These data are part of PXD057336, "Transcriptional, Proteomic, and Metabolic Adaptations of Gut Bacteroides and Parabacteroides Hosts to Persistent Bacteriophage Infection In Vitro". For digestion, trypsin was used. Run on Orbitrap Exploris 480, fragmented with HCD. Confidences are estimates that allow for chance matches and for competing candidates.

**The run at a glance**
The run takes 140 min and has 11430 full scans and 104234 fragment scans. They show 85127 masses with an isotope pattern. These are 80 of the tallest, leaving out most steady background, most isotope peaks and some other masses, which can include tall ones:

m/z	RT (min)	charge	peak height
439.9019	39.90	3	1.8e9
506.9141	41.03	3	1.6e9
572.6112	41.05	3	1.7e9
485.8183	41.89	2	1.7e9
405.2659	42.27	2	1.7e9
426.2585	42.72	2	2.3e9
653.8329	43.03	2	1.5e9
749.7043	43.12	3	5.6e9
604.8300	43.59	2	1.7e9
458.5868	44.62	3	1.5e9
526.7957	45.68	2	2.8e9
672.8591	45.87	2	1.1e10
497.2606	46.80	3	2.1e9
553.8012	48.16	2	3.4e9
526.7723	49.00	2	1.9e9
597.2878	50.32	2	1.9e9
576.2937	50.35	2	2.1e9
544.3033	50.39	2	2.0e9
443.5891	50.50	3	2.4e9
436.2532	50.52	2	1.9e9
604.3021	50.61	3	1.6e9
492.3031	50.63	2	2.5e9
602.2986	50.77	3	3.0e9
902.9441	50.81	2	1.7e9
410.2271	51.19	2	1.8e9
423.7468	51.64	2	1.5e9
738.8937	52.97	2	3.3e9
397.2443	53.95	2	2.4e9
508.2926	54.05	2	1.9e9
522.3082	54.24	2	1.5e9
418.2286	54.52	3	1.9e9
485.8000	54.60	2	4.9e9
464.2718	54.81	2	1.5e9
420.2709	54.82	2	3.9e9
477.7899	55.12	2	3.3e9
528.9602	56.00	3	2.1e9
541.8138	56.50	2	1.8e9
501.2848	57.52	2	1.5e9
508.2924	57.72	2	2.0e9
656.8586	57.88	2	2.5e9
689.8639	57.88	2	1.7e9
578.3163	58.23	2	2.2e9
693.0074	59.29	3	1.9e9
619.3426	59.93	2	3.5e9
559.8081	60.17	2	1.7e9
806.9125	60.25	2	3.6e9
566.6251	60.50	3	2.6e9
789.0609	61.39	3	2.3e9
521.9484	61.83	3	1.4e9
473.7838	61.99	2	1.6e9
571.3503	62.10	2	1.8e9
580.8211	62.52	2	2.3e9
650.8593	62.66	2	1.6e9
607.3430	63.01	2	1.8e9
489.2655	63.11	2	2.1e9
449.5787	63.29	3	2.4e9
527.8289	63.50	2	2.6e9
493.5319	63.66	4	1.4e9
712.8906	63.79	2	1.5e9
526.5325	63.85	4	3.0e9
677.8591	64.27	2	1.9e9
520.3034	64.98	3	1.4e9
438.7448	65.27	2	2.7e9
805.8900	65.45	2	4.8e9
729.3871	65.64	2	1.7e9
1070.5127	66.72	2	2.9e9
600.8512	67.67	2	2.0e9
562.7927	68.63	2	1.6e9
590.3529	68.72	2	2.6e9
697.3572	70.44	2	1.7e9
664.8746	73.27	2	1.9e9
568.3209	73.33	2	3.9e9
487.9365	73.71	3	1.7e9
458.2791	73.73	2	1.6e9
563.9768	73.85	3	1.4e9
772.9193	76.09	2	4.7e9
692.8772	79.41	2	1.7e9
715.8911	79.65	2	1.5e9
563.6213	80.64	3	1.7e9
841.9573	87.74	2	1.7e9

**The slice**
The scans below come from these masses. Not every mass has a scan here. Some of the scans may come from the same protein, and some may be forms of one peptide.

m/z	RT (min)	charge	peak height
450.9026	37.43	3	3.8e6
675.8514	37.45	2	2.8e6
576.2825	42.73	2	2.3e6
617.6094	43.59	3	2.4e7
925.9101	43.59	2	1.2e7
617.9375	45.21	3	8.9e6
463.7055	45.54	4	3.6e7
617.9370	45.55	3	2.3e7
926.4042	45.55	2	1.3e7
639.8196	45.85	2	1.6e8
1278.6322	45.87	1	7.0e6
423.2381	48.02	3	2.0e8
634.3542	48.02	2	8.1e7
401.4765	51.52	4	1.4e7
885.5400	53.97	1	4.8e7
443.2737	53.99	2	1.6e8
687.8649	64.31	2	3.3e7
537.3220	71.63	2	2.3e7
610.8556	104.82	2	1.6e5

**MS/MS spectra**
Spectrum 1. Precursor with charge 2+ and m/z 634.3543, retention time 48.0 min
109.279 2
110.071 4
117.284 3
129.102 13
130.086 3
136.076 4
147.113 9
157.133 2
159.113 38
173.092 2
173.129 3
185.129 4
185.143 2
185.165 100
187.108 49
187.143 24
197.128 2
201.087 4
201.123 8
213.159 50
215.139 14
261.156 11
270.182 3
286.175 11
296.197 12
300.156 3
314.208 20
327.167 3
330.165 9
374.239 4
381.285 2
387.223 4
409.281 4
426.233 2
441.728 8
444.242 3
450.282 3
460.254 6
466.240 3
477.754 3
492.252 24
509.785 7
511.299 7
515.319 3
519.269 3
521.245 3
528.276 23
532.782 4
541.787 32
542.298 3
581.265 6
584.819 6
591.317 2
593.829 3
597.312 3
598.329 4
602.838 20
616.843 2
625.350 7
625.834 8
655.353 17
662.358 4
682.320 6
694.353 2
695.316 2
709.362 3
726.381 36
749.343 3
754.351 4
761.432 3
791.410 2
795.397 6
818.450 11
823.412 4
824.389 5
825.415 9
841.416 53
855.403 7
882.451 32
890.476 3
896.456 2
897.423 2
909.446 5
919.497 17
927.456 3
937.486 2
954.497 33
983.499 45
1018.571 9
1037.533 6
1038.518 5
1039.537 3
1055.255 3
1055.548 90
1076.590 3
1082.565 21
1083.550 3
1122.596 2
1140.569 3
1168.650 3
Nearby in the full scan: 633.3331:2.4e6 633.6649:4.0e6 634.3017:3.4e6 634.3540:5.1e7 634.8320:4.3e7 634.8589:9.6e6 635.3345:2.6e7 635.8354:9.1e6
Best match: VITLDAGSHLNK - 99%
Peak assignments: 110.07: immonium H, 129.10: y(1)-H2O, 130.09: y(1)-NH3, 147.11: y(1), 185.17: a(2), 187.14: internal IT-CO, 197.13: internal IT-H2O, 213.16: b(2), 215.14: internal IT, 261.16: y(2), 296.20: b(3)-H2O, 300.16: internal LDA, 314.21: b(3), 330.17: internal TLD, 374.24: y(3), 409.28: b(4)-H2O, 477.75: y(9) 2+, 511.30: y(4), 519.27: y(10)-H2O 2+, 528.28: y(10) 2+, 584.82: y(11) 2+, 598.33: y(5), 625.35: prec-H2O 2+, 625.83: prec-NH3 2+, 655.35: y(6), 709.36: y(7)-NH3, 726.38: y(7), 823.41: y(8)-H2O, 824.39: y(8)-NH3, 841.42: y(8), 954.50: y(9), 1037.53: y(10)-H2O, 1038.52: y(10)-NH3, 1055.55: y(10)
Looks chimeric with: SVVTGVEM(+15.99)FRK, 2+, precursor 634.84. Ions: 187.11: b(2), 286.18: b(3), 387.22: b(4), 444.24: b(5), 450.28: y(3), 882.45: y(7), 983.50: y(8), 1082.57: y(9)

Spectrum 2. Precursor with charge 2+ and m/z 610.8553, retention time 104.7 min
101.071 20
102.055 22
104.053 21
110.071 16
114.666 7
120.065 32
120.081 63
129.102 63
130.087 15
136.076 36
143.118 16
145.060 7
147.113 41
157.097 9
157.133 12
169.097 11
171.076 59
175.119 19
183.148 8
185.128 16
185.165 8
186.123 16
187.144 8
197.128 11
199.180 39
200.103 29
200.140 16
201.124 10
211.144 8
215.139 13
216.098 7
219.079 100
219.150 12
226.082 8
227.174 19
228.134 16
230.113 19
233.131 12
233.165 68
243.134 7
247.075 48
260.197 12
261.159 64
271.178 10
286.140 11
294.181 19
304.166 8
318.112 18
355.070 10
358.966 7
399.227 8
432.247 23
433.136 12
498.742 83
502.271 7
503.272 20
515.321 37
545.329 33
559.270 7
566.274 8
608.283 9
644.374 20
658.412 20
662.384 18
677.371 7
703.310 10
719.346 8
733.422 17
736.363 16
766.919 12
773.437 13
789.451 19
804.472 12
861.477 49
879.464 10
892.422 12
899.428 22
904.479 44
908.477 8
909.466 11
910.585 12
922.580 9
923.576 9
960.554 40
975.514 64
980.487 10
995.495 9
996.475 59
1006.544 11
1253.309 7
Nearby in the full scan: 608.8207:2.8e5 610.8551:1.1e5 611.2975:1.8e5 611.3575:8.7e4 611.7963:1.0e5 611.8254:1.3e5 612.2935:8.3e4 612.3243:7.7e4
Best match: IFVGAAFPATVK - 99%
Peak assignments: 120.08: immonium F, 129.10: y(1)-H2O, 130.09: y(1)-NH3, 147.11: y(1), 200.10: internal GAA, 228.13: internal VGA, 233.17: a(2), 261.16: b(2), 304.17: internal FVG, 515.32: y(5), 644.37: y(6)-H2O, 662.38: y(6), 733.42: y(7), 804.47: y(8), 861.48: y(9), 960.55: y(10), 975.51: b(10)
Looks chimeric with: DMADMLLGDIK, 2+, precursor 611.30. Ions: 247.08: b(2), 260.20: y(2), 318.11: b(3), 432.25: y(4), 433.14: b(4), 545.33: y(5), 658.41: y(6), 789.45: y(7), 904.48: y(8)

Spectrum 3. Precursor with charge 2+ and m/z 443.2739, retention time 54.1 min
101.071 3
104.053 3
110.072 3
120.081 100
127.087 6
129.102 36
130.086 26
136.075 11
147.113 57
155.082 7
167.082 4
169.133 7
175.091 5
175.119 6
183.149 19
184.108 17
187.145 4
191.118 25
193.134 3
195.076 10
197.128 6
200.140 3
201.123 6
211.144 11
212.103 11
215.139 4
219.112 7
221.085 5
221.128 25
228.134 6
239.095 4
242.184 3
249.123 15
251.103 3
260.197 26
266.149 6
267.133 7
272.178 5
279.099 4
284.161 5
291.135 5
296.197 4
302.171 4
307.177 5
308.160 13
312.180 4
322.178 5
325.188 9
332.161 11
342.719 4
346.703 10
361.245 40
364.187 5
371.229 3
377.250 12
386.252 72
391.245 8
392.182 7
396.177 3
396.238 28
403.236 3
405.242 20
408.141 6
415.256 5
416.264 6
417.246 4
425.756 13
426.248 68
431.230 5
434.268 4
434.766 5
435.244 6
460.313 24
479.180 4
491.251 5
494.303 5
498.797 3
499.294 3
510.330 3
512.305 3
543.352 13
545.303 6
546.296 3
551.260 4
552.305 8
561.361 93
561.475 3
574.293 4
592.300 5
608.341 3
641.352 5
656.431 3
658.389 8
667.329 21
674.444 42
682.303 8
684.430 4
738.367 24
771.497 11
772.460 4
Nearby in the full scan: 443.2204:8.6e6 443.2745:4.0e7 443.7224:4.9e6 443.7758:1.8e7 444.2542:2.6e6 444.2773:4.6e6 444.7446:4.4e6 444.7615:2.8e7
Best match: NPLTVTIK - 99%
Peak assignments: 129.10: y(1)-H2O, 130.09: y(1)-NH3, 147.11: y(1), 183.15: internal PL-CO, 184.11: a(2), 187.15: internal LT-CO, 195.08: b(2)-NH3, 197.13: internal LT-H2O, 201.12: internal TV, 211.14: internal PL, 212.10: b(2), 215.14: internal LT, 242.18: y(2)-H2O, 260.20: y(2), 272.18: y(5)-H2O 2+, 284.16: internal TVT-H2O, 302.17: internal TVT, 307.18: b(3)-H2O, 308.16: b(3)-NH3, 325.19: b(3), 361.25: y(3), 377.25: y(7)-H2O 2+, 386.25: y(7) 2+, 415.26: internal LTVT, 434.27: prec-H2O 2+, 460.31: y(4), 512.31: internal PLTVT, 543.35: y(5)-H2O, 561.36: y(5), 608.34: b(6)-H2O, 656.43: y(6)-H2O, 674.44: y(6), 771.50: y(7)

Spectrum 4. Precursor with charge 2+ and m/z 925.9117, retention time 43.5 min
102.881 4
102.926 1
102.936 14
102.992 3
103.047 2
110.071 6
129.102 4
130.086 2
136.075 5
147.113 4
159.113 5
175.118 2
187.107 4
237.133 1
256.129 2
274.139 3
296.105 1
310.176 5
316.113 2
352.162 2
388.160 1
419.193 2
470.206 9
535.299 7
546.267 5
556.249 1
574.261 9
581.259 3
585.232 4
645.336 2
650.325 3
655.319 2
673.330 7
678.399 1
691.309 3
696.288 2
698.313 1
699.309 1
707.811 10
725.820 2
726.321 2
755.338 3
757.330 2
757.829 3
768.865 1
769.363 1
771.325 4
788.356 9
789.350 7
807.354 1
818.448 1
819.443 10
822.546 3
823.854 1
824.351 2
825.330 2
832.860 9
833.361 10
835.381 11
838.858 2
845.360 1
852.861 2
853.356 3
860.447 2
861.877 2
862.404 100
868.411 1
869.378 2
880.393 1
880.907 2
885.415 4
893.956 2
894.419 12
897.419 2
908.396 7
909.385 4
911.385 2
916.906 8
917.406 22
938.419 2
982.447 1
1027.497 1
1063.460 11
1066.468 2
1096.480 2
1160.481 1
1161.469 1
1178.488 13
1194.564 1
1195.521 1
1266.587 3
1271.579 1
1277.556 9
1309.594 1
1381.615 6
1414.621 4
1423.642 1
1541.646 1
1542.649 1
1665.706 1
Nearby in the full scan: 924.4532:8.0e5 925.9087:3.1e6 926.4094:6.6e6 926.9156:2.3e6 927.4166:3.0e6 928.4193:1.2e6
Best match: SVSYHVDHGNGLDC(+57.02)YK - 99%
Peak assignments: 110.07: immonium H, 129.10: y(1)-H2O, 130.09: y(1)-NH3, 136.08: immonium Y, 147.11: y(1), 159.11: a(2), 187.11: b(2), 237.13: internal HV, 256.13: b(3)-H2O, 274.14: b(3), 310.18: y(2), 352.16: internal HVD, 388.16: internal SYH, 419.19: b(4)-H2O, 470.21: y(3), 546.27: a(5), 556.25: b(5)-H2O, 574.26: b(5), 585.23: y(4), 645.34: a(6), 655.32: b(6)-H2O, 673.33: b(6), 691.31: b(13) 2+, 698.31: y(5), 707.81: y(12) 2+, 755.34: y(6), 771.33: b(14) 2+, 788.36: b(7), 789.35: y(13) 2+, 823.85: y(14)-H2O 2+, 824.35: y(14)-NH3 2+, 832.86: y(14) 2+, 833.36: y(14) 2+ M+1, 852.86: b(15) 2+, 853.36: b(15) 2+ M+1, 869.38: y(7), 908.40: y(8)-H2O, 916.91: prec-H2O 2+, 1063.46: y(9), 1096.48: b(10), 1160.48: y(10)-H2O, 1161.47: y(10)-NH3, 1178.49: y(10), 1266.59: b(12), 1277.56: y(11), 1381.62: b(13), 1414.62: y(12), 1541.65: b(14), 1542.65: b(14) M+1

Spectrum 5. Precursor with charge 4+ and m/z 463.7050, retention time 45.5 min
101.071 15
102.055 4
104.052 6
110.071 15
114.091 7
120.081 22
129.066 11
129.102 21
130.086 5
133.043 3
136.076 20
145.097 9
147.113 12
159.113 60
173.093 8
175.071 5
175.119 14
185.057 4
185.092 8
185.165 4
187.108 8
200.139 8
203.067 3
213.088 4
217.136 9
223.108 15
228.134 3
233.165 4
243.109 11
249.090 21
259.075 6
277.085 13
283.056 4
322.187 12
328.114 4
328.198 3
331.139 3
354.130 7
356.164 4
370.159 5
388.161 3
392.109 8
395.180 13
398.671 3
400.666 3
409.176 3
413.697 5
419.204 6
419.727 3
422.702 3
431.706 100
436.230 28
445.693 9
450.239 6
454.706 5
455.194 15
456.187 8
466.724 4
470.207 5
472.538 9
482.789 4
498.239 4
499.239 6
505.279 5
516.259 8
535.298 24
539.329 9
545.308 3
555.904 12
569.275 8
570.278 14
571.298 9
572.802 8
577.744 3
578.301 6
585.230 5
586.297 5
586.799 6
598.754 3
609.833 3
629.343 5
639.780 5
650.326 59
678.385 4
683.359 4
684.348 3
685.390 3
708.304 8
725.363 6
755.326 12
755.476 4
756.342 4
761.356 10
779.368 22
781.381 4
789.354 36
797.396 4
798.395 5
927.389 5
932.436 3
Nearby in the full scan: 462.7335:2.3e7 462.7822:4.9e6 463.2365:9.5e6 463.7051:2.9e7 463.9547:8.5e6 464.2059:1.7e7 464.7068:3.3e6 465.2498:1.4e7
Relative to scan 4, the neutral mass is about 0.98 Da heavier. Shared peaks include that scan's b(2), y(1), y(3) and y(4). Moved by the same mass, divided by the ion's charge: scan 4's y(12) 2+ to 708.30.
Best match: SVSYHVDHGN(+0.98)GLDC(+57.02)YK - 90%
Peak assignments: 110.07: immonium H, 129.10: y(1)-H2O, 130.09: y(1)-NH3, 133.04: immonium C(cam), 136.08: immonium Y, 147.11: y(1), 159.11: a(2), 187.11: b(2), 388.16: internal SYH, 455.19: y(8)-H2O 2+, 470.21: y(3), 472.54: y(12) 3+, 555.90: y(14) 3+, 577.74: b(11) 2+, 585.23: y(4), 639.78: y(11) 2+, 708.30: y(12) 2+, 927.39: y(8)

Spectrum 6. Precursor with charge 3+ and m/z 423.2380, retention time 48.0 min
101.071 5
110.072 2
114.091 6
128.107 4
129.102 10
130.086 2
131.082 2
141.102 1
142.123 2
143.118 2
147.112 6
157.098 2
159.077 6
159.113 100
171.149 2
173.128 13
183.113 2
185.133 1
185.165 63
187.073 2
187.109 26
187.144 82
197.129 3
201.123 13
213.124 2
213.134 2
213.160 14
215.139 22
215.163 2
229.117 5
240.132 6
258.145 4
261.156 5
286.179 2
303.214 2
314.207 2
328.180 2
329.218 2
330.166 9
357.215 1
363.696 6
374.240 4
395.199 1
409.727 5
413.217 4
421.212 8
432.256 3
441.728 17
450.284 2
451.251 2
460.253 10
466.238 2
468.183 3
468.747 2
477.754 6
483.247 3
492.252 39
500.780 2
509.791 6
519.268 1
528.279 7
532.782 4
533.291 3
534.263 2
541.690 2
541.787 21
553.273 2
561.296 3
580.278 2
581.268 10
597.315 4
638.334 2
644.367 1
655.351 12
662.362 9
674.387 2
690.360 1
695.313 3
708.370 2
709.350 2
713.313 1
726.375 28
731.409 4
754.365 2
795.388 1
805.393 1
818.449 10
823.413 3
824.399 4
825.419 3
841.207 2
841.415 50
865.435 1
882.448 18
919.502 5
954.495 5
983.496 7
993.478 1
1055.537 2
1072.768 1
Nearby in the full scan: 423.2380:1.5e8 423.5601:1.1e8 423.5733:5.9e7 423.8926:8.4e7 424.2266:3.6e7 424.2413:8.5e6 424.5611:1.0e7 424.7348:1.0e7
The same neutral mass as scan 1, in a different charge state and at about the same time. Shared peaks include that scan's y(2), y(3), y(6), y(8), y(9), y(9) 2+, y(10) and y(10) 2+.
Best match: VITLDAGSHLNK - 99%
Peak assignments: 110.07: immonium H, 129.10: y(1)-H2O, 130.09: y(1)-NH3, 131.08: y(2) 2+, 147.11: y(1), 185.17: a(2), 213.16: b(2), 261.16: y(2), 314.21: b(3), 328.18: y(6) 2+, 330.17: internal TLD, 357.22: y(3)-NH3, 363.70: y(7) 2+, 374.24: y(3), 421.21: y(8) 2+, 468.75: y(9)-H2O 2+, 477.75: y(9) 2+, 519.27: y(10)-H2O 2+, 528.28: y(10) 2+, 561.30: b(11) 2+, 638.33: y(6)-NH3, 655.35: y(6), 708.37: y(7)-H2O, 709.35: y(7)-NH3, 823.41: y(8)-H2O, 824.40: y(8)-NH3, 841.42: y(8), 954.50: y(9), 1055.54: y(10)
Looks chimeric with: SVVTGVEM(+15.99)FRK, 3+, precursor 423.56. Ions: 187.11: b(2), 303.21: y(2), 450.28: y(3), 597.32: y(4), 882.45: y(7), 983.50: y(8)

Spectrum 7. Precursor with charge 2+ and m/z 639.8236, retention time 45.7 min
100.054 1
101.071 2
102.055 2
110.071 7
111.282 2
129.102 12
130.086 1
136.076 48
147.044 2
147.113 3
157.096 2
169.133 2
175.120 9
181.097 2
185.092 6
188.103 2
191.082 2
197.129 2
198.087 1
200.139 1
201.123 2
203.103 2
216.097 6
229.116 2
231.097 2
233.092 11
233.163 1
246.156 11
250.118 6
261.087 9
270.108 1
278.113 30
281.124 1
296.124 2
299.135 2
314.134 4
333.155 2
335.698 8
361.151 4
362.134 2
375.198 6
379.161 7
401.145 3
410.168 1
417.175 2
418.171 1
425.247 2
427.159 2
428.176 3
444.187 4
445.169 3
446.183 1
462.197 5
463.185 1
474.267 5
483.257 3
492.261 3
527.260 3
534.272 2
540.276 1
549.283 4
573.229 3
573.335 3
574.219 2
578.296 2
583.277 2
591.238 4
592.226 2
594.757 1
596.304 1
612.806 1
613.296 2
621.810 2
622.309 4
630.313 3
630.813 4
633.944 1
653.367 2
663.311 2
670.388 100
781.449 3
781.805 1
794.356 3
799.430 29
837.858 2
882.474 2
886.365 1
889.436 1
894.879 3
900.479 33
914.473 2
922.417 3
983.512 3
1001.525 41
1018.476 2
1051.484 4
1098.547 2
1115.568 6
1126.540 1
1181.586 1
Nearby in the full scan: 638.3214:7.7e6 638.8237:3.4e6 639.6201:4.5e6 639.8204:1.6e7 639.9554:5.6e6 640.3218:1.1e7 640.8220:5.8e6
Best match: YNTTEPVVEAR - 90%
Peak assignments: 102.06: immonium E, 136.08: immonium Y, 169.13: internal PV-CO, 175.12: y(1), 185.09: internal TT-H2O, 188.10: internal NT-CO, 197.13: internal PV, 198.09: internal NT-H2O, 201.12: internal VE-CO, 203.10: internal TT, 216.10: internal NT, 229.12: internal VE, 231.10: internal TE, 246.16: y(2), 250.12: a(2), 261.09: b(2)-NH3, 278.11: b(2), 335.70: y(6) 2+, 361.15: b(3)-H2O, 362.13: b(3)-NH3, 375.20: y(3), 379.16: b(3), 462.20: b(4)-H2O, 463.19: b(4)-NH3, 474.27: y(4), 492.26: y(9)-H2O 2+, 549.28: y(10)-H2O 2+, 573.34: y(5), 591.24: b(5)-H2O, 592.23: b(5)-NH3, 630.81: prec-H2O 2+, 653.37: y(6)-NH3, 670.39: y(6), 799.43: y(7), 882.47: y(8)-H2O, 900.48: y(8), 983.51: y(9)-H2O, 1001.53: y(9), 1098.55: y(10)-NH3, 1115.57: y(10)
Looks chimeric with: KNLDEEHEQMEMIDR, 3+, precursor 639.62. Ions: 534.27: y(4), 663.31: y(5), 794.36: y(6), 922.42: y(7)

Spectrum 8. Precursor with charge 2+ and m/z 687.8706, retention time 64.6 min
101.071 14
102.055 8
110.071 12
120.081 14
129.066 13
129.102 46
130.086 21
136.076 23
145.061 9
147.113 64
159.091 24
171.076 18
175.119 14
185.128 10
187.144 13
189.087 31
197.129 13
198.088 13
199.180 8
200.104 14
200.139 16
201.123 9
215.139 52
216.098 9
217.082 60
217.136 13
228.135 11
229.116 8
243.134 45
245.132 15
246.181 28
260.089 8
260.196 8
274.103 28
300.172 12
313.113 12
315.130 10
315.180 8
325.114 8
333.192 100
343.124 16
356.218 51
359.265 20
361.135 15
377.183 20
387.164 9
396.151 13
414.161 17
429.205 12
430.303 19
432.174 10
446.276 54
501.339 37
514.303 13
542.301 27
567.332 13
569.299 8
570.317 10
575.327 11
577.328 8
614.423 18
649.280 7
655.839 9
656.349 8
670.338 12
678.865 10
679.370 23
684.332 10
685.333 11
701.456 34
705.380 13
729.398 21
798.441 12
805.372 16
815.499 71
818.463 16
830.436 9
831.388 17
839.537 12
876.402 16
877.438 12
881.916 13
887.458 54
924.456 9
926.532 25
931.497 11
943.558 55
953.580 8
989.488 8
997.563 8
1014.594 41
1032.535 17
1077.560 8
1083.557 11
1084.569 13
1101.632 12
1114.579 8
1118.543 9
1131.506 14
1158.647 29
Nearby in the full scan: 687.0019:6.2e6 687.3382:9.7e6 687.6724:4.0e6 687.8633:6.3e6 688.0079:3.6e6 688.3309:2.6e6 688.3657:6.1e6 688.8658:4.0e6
Best match: TDGSAQNSIAALVK - 90%
Peak assignments: 101.07: immonium Q, 129.10: y(1)-H2O, 130.09: y(1)-NH3, 147.11: y(1), 189.09: a(2), 198.09: internal GSA-H2O, 216.10: internal GSA, 217.08: b(2), 246.18: y(2), 260.09: internal DGS, 274.10: b(3), 343.12: b(4)-H2O, 359.27: y(3), 361.14: b(4), 414.16: b(5)-H2O, 430.30: y(4), 432.17: b(5), 501.34: y(5), 614.42: y(6), 678.87: prec-H2O 2+, 701.46: y(7), 815.50: y(8), 926.53: y(9)-NH3, 943.56: y(9), 997.56: y(10)-NH3, 1014.59: y(10), 1101.63: y(11), 1158.65: y(12)

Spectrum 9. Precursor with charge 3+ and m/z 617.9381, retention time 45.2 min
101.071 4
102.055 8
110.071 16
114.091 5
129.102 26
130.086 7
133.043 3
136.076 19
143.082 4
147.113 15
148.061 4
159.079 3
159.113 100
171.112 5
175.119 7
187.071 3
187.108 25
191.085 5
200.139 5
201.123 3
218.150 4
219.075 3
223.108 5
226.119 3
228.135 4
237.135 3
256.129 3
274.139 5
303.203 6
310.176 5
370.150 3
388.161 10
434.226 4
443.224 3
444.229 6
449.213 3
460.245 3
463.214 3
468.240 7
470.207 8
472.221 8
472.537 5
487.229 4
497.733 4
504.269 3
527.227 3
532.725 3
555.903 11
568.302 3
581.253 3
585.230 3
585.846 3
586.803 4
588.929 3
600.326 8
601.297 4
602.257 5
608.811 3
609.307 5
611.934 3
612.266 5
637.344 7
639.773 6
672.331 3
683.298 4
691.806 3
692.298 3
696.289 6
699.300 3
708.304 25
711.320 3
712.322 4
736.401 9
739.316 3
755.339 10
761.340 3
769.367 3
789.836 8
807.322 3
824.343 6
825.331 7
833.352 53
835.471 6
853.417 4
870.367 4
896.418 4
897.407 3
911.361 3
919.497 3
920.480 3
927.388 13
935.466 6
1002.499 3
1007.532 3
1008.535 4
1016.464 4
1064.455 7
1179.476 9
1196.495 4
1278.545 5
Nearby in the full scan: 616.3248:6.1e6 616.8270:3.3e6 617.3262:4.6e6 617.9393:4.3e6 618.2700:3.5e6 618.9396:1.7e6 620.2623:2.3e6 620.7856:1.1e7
Same neutral mass as scan 5, at another charge and at about the same time. The peaks in common include that scan's b(2), y(1), y(3), y(4), y(8), y(11) 2+, y(12) 2+ and y(14) 3+.
Best match: SVSYHVDHGN(+0.98)GLDC(+57.02)YK - 98%
Peak assignments: 110.07: immonium H, 129.10: y(1)-H2O, 130.09: y(1)-NH3, 133.04: immonium C(cam), 136.08: immonium Y, 147.11: y(1), 159.11: a(2), 171.11: internal GL, 187.11: b(2), 237.14: internal HV, 256.13: b(3)-H2O, 274.14: b(3), 310.18: y(2), 370.15: internal SYH-H2O, 388.16: internal SYH, 463.21: b(8) 2+, 470.21: y(3), 487.23: internal VSYH, 532.73: y(9) 2+, 555.90: y(14) 3+, 585.23: y(4), 588.93: y(15) 3+, 611.93: prec-H2O 3+, 612.27: prec-NH3 3+, 639.77: y(11) 2+, 691.81: b(13) 2+, 699.30: y(12)-H2O 2+, 708.30: y(12) 2+, 755.34: y(6), 789.84: y(13) 2+, 824.34: y(14)-H2O 2+, 833.35: y(14) 2+, 870.37: y(7), 927.39: y(8), 1064.46: y(9), 1179.48: y(10), 1278.55: y(11)

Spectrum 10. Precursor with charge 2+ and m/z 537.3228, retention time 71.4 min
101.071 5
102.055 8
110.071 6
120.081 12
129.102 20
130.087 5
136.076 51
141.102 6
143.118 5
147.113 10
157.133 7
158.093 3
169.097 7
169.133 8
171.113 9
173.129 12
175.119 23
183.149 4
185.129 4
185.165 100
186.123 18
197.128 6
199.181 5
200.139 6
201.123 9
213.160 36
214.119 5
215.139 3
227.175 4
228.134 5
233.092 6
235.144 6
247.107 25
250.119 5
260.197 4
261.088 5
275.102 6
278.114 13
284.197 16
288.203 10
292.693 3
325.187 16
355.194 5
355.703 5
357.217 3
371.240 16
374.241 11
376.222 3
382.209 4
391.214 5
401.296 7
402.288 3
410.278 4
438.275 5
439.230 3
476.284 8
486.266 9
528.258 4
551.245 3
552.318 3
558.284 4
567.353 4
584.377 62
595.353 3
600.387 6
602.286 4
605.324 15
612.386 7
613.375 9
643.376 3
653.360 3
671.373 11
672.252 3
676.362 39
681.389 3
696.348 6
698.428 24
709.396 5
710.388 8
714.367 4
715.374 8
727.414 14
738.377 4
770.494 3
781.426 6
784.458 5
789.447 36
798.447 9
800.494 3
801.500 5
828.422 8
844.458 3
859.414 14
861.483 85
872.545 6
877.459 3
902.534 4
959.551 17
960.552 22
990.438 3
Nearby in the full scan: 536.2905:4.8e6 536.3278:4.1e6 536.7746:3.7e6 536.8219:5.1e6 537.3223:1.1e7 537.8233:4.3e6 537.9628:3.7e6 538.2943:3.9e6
Best match: LVYNPLNIK - 99%
Peak assignments: 129.10: y(1)-H2O, 130.09: y(1)-NH3, 136.08: immonium Y, 147.11: y(1), 185.17: a(2), 213.16: b(2), 260.20: y(2), 292.69: y(5) 2+, 325.19: internal NPL, 357.22: y(3)-NH3, 374.24: y(3), 376.22: b(3), 438.28: internal PLNI, 439.23: internal NPLN, 567.35: y(5)-NH3, 584.38: y(5), 681.39: y(6)-NH3, 844.46: y(7)-NH3, 861.48: y(7), 960.55: y(8)
Looks chimeric with: IGILAESLTR, 2+, precursor 536.82. Ions: 171.11: b(2), 175.12: y(1), 284.20: b(3), 476.28: y(4), 605.32: y(5), 676.36: y(6), 789.45: y(7), 902.53: y(8), 959.55: y(9)

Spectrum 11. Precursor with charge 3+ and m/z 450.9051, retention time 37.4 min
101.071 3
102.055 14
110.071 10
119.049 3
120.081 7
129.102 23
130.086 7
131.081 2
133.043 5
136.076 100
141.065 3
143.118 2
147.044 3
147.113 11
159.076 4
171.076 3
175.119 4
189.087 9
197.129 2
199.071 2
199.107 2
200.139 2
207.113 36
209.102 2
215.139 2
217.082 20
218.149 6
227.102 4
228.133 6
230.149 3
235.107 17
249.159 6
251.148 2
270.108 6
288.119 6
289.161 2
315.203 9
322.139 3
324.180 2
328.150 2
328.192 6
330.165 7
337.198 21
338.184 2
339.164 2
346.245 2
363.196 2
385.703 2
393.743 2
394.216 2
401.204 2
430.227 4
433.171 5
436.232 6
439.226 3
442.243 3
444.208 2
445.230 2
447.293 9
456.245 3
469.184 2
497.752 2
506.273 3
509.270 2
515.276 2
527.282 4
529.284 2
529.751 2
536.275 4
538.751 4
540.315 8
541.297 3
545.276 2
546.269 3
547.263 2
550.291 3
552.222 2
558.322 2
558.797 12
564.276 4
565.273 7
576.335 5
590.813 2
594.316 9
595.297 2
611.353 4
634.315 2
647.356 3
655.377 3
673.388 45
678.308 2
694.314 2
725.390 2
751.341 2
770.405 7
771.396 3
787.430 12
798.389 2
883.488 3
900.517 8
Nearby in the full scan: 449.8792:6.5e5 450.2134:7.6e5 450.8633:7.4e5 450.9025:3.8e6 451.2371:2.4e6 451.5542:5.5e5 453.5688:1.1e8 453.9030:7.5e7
Best match: YASELNPETKAK - 90%
Peak assignments: 102.06: immonium E, 129.10: y(1)-H2O, 130.09: y(1)-NH3, 131.08: internal AS-CO, 136.08: immonium Y, 141.07: internal AS-H2O, 147.11: y(1), 159.08: internal AS, 189.09: internal SE-CO, 199.07: internal SE-H2O, 199.11: internal PE-CO, 200.14: y(2)-H2O, 207.11: a(2), 217.08: internal SE, 218.15: y(2), 227.10: internal PE, 228.13: internal LN, 230.15: internal TK, 235.11: b(2), 270.11: internal ASE-H2O, 288.12: internal ASE, 322.14: b(3), 328.15: internal PET, 328.19: y(6)-H2O 2+, 330.17: internal SEL, 337.20: y(6) 2+, 346.25: y(3), 385.70: y(7)-NH3 2+, 394.22: y(7) 2+, 401.20: internal ASEL, 430.23: internal ETKA, 433.17: b(4)-H2O, 442.24: y(8)-NH3 2+, 444.21: internal SELN, 445.23: prec-NH3 3+, 447.29: y(4), 456.25: internal PETK, 506.27: y(9)-H2O 2+, 527.28: internal PETKA, 558.32: y(5)-H2O, 558.80: y(10) 2+, 576.34: y(5), 594.32: y(11) 2+, 655.38: y(6)-H2O, 673.39: y(6), 678.31: b(6), 770.41: y(7)-NH3, 787.43: y(7), 883.49: y(8)-NH3, 900.52: y(8)
Looks chimeric with: HAMETSEEFNR, 3+, precursor 450.86. Ions: 175.12: y(1), 209.10: b(2), 289.16: y(2), 436.23: y(3), 469.18: b(4), 565.27: y(4), 694.31: y(5)

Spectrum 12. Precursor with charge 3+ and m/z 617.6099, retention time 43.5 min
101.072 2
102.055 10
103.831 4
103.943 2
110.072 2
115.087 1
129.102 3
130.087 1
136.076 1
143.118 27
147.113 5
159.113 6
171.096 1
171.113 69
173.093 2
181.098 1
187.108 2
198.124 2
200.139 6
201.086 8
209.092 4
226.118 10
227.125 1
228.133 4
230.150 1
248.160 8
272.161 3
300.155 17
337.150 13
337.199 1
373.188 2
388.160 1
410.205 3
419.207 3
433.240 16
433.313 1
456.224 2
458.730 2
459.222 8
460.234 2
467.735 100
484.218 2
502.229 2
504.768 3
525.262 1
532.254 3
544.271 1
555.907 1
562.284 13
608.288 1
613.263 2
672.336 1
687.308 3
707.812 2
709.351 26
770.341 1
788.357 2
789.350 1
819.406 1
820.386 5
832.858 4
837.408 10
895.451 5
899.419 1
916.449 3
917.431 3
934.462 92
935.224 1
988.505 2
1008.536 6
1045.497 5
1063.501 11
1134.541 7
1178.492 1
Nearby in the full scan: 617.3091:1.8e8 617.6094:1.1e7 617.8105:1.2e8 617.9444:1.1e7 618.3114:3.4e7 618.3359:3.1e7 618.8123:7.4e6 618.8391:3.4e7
The same neutral mass as scan 4, in a different charge state and at about the same time. Recurring here: that scan's b(2), b(7), y(1), y(10), y(12) 2+, y(13) 2+ and y(14) 2+.
Best match: SVSYHVDHGNGLDC(+57.02)YK - 90%
Peak assignments: 110.07: immonium H, 129.10: y(1)-H2O, 130.09: y(1)-NH3, 136.08: immonium Y, 147.11: y(1), 159.11: a(2), 187.11: b(2), 707.81: y(12) 2+, 770.34: b(7)-H2O, 788.36: b(7), 789.35: y(13) 2+, 832.86: y(14) 2+, 1178.49: y(10)
Looks chimeric with: VAEPQFEGQTK, 2+, precursor 617.31. Ions: 171.11: b(2), 248.16: y(2), 300.16: b(3), 433.24: y(4), 525.26: b(5), 562.28: y(5), 672.34: b(6), 709.35: y(6), 837.41: y(7), 934.46: y(8), 1063.50: y(9), 1134.54: y(10)

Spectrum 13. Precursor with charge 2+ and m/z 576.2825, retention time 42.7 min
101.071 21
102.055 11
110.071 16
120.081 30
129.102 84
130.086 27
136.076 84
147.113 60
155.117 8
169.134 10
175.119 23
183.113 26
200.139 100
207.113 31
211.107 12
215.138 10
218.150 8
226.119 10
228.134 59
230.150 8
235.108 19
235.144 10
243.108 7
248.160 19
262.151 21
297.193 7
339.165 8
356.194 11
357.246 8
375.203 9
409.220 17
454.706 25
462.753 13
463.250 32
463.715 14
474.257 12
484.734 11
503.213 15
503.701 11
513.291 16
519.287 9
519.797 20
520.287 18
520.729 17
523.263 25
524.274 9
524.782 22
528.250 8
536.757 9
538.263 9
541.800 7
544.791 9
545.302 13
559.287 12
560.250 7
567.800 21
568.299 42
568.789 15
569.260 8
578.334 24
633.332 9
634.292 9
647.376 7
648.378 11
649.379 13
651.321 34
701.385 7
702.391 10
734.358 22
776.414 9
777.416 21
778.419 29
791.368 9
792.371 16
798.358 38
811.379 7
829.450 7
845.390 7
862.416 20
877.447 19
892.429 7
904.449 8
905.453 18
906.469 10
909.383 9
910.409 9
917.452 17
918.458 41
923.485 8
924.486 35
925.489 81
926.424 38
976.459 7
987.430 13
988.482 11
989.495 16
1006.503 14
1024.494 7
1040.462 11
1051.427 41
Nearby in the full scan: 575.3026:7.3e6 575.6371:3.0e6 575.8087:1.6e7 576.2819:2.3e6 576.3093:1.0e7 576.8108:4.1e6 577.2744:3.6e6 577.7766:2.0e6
Relative to scan 11, this peptide measures about 199.14 Da lighter. The peaks in common include that scan's b(2) and y(1). Moved by the same mass: that scan's y(8) to 701.39 (y(6) here).
Best match: YASELNPETK - 99%
Peak assignments: 102.06: immonium E, 129.10: y(1)-H2O, 130.09: y(1)-NH3, 136.08: immonium Y, 147.11: y(1), 207.11: a(2), 230.15: y(2)-H2O, 235.11: b(2), 248.16: y(2), 474.26: y(4), 701.39: y(6), 917.45: y(8), 987.43: b(9)-H2O, 988.48: y(9)
Looks chimeric with: NLFEKAETAK, 2+, precursor 575.81. Ions: 218.15: y(2), 228.13: b(2), 375.20: b(3), 647.38: y(6), 776.41: y(7), 923.49: y(8)

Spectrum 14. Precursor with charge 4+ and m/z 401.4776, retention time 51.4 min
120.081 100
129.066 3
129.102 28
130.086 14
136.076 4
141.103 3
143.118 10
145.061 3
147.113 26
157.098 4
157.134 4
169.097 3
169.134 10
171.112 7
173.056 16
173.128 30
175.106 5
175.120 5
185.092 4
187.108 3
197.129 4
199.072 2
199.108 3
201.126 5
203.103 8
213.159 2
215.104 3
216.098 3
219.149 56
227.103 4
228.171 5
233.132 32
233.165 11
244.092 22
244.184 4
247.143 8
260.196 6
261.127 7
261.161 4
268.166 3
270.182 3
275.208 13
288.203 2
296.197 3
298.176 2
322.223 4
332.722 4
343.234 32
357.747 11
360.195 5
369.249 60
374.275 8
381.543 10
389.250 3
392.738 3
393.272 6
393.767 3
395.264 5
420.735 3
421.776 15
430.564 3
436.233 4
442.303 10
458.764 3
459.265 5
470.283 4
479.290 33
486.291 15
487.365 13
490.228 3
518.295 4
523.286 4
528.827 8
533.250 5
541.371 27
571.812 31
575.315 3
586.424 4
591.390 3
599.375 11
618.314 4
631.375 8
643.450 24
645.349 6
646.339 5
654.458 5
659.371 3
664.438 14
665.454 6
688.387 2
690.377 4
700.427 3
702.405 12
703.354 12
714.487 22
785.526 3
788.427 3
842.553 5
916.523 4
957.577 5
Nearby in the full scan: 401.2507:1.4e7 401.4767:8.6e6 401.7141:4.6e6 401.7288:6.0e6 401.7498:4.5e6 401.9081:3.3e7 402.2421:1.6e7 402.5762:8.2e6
Best match: SLLFPEKEKNELR - 99%
Peak assignments: 120.08: immonium F, 173.13: a(2), 175.12: y(1), 201.13: b(2), 288.20: y(2), 296.20: b(3)-H2O, 381.54: y(9) 3+, 430.56: y(10) 3+, 458.76: y(7) 2+, 523.29: y(8) 2+, 571.81: y(9) 2+, 645.35: y(10) 2+, 788.43: y(6), 916.52: y(7)
Looks chimeric with: FVDGAAGVLVKK, 3+, precursor 401.91. Ions: 147.11: y(1), 247.14: b(2), 275.21: y(2), 374.28: y(3), 490.23: b(5), 643.45: y(6), 714.49: y(7), 785.53: y(8), 957.58: y(10)

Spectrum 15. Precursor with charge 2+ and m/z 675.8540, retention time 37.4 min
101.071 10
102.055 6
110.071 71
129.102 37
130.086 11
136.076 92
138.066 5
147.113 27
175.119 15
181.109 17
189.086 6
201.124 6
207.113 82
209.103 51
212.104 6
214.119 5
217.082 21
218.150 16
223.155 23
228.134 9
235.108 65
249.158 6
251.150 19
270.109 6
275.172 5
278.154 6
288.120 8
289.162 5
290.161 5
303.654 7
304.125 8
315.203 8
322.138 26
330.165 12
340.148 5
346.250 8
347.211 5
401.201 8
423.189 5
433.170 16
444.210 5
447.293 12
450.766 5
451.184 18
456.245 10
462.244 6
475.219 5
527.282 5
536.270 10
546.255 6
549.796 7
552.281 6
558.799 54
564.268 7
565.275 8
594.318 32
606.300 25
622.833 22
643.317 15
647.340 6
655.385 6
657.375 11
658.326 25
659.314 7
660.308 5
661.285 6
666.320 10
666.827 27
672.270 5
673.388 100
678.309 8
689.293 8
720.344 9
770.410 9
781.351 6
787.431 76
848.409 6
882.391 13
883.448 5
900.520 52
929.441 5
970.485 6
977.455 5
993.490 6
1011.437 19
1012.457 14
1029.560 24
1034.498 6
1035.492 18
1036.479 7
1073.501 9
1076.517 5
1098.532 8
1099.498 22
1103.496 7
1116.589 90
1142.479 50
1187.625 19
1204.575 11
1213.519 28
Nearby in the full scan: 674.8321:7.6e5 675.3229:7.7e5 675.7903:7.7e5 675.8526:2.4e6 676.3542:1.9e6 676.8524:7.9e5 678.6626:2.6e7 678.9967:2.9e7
The same neutral mass as scan 11, at another charge and at about the same time. Recurring here: that scan's y(1), y(2), y(4), y(6), y(7), y(8), y(10) 2+ and y(11) 2+.
Best match: YASELNPETKAK - 90%
Peak assignments: 102.06: immonium E, 129.10: y(1)-H2O, 130.09: y(1)-NH3, 136.08: immonium Y, 147.11: y(1), 189.09: internal SE-CO, 201.12: y(2)-NH3, 207.11: a(2), 212.10: internal NP, 217.08: internal SE, 218.15: y(2), 228.13: internal LN, 235.11: b(2), 270.11: internal ASE-H2O, 288.12: internal ASE, 322.14: b(3), 330.17: internal SEL, 401.20: internal ASEL, 423.19: a(4), 433.17: b(4)-H2O, 444.21: internal SELN, 447.29: y(4), 450.77: y(8) 2+, 451.18: b(4), 456.25: internal PETK, 527.28: internal PETKA, 536.27: a(5), 546.26: b(5)-H2O, 549.80: y(10)-H2O 2+, 558.80: y(10) 2+, 564.27: b(5), 594.32: y(11) 2+, 661.29: b(6)-NH3, 673.39: y(6), 678.31: b(6), 770.41: y(7)-NH3, 787.43: y(7), 900.52: y(8), 1029.56: y(9), 1116.59: y(10), 1187.63: y(11), 1204.58: b(11)
Looks chimeric with: HAMETSEEFNR, 2+, precursor 675.79. Ions: 175.12: y(1), 209.10: b(2), 289.16: y(2), 565.28: y(4), 781.35: y(6), 882.39: y(7), 1011.44: y(8), 1142.48: y(9), 1213.52: y(10)

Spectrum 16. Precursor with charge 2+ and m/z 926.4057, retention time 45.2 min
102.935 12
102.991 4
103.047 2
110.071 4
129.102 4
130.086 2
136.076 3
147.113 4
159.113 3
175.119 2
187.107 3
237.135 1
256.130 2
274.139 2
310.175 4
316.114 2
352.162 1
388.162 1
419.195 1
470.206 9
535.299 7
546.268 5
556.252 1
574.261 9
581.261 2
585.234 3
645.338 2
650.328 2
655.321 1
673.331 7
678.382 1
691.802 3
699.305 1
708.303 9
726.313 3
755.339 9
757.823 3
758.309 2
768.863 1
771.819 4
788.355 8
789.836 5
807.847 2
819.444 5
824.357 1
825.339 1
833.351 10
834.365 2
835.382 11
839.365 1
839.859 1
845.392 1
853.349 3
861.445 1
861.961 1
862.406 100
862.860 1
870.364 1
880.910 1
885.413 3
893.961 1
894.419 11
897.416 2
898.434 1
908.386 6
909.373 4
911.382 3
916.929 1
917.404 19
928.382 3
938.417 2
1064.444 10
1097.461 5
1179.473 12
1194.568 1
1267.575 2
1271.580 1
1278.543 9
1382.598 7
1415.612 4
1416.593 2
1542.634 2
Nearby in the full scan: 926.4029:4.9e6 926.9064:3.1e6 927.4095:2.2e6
Same neutral mass as scan 9, in a different charge state and at about the same time. Recurring here: scan 9's y(6), y(7), y(9), y(10), y(11), y(12) 2+, y(13) 2+ and y(14) 2+.
Best match: SVSYHVDHGN(+0.98)GLDC(+57.02)YK - 99%
Peak assignments: 110.07: immonium H, 129.10: y(1)-H2O, 130.09: y(1)-NH3, 136.08: immonium Y, 147.11: y(1), 159.11: a(2), 187.11: b(2), 237.14: internal HV, 256.13: b(3)-H2O, 274.14: b(3), 310.18: y(2), 352.16: internal HVD, 388.16: internal SYH, 419.20: b(4)-H2O, 470.21: y(3), 546.27: a(5), 556.25: b(5)-H2O, 574.26: b(5), 585.23: y(4), 645.34: a(6), 655.32: b(6)-H2O, 673.33: b(6), 691.80: b(13) 2+, 699.31: y(12)-H2O 2+, 708.30: y(12) 2+, 755.34: y(6), 771.82: b(14) 2+, 788.36: b(7), 789.84: y(13) 2+, 833.35: y(14) 2+, 853.35: b(15) 2+, 870.36: y(7), 909.37: y(8)-H2O, 917.40: prec-H2O 2+, 1064.44: y(9), 1097.46: b(10), 1179.47: y(10), 1267.58: b(12), 1278.54: y(11), 1382.60: b(13), 1415.61: y(12), 1542.63: b(14)

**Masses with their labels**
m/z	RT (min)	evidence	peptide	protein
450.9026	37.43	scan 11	YASELNPETKAK	DUF4861 domain-containing protein (A0A3E4L2X4)
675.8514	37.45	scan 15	YASELNPETKAK	DUF4861 domain-containing protein (A0A3E4L2X4)
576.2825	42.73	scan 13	YASELNPETK	DUF4861 domain-containing protein (A0A3E4L2X4)
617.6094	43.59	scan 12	SVSYHVDHGNGLDC(+57.02)YK	DUF4861 domain-containing protein (A0A3E4L2X4)
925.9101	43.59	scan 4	SVSYHVDHGNGLDC(+57.02)YK	DUF4861 domain-containing protein (A0A3E4L2X4)
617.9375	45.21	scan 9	SVSYHVDHGN(+0.98)GLDC(+57.02)YK	DUF4861 domain-containing protein (A0A3E4L2X4)
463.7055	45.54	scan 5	SVSYHVDHGN(+0.98)GLDC(+57.02)YK	DUF4861 domain-containing protein (A0A3E4L2X4)
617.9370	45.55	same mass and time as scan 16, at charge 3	SVSYHVDHGN(+0.98)GLDC(+57.02)YK	DUF4861 domain-containing protein (A0A3E4L2X4)
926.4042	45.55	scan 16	SVSYHVDHGN(+0.98)GLDC(+57.02)YK	DUF4861 domain-containing protein (A0A3E4L2X4)
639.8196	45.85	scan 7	YNTTEPVVEAR	DUF4861 domain-containing protein (A0A3E4L2X4)
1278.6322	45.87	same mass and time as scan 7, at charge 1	YNTTEPVVEAR	DUF4861 domain-containing protein (A0A3E4L2X4)
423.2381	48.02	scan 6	VITLDAGSHLNK	DUF4861 domain-containing protein (A0A3E4L2X4)
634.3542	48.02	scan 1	VITLDAGSHLNK	DUF4861 domain-containing protein (A0A3E4L2X4)
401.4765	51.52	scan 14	SLLFPEKEKNELR	DUF4861 domain-containing protein (A0A3E4L2X4)
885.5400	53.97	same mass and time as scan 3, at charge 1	NPLTVTIK	DUF4861 domain-containing protein (A0A3E4L2X4)
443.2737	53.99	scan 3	NPLTVTIK	DUF4861 domain-containing protein (A0A3E4L2X4)
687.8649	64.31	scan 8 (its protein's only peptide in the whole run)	TDGSAQNSIAALVK	Glycerophosphodiester phosphodiesterase (A0A412Y2D9) (rests on one peptide)
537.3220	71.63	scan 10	LVYNPLNIK	DUF4861 domain-containing protein (A0A3E4L2X4)
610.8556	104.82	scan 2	IFVGAAFPATVK	DUF4861 domain-containing protein (A0A3E4L2X4)

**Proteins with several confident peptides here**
- Scans 1, 2, 3, 4, 5, 6, 7, 9, 10, 11, 12, 13, 14, 15 and 16: 9 peptides of DUF4861 domain-containing protein (DWX27_14745, A0A3E4L2X4, Bacteroides intestinalis). These scans cover residues 152-174, 192-207, 248-256, 266-277, 329-340, 344-356 and 407-414 of its 414 residues.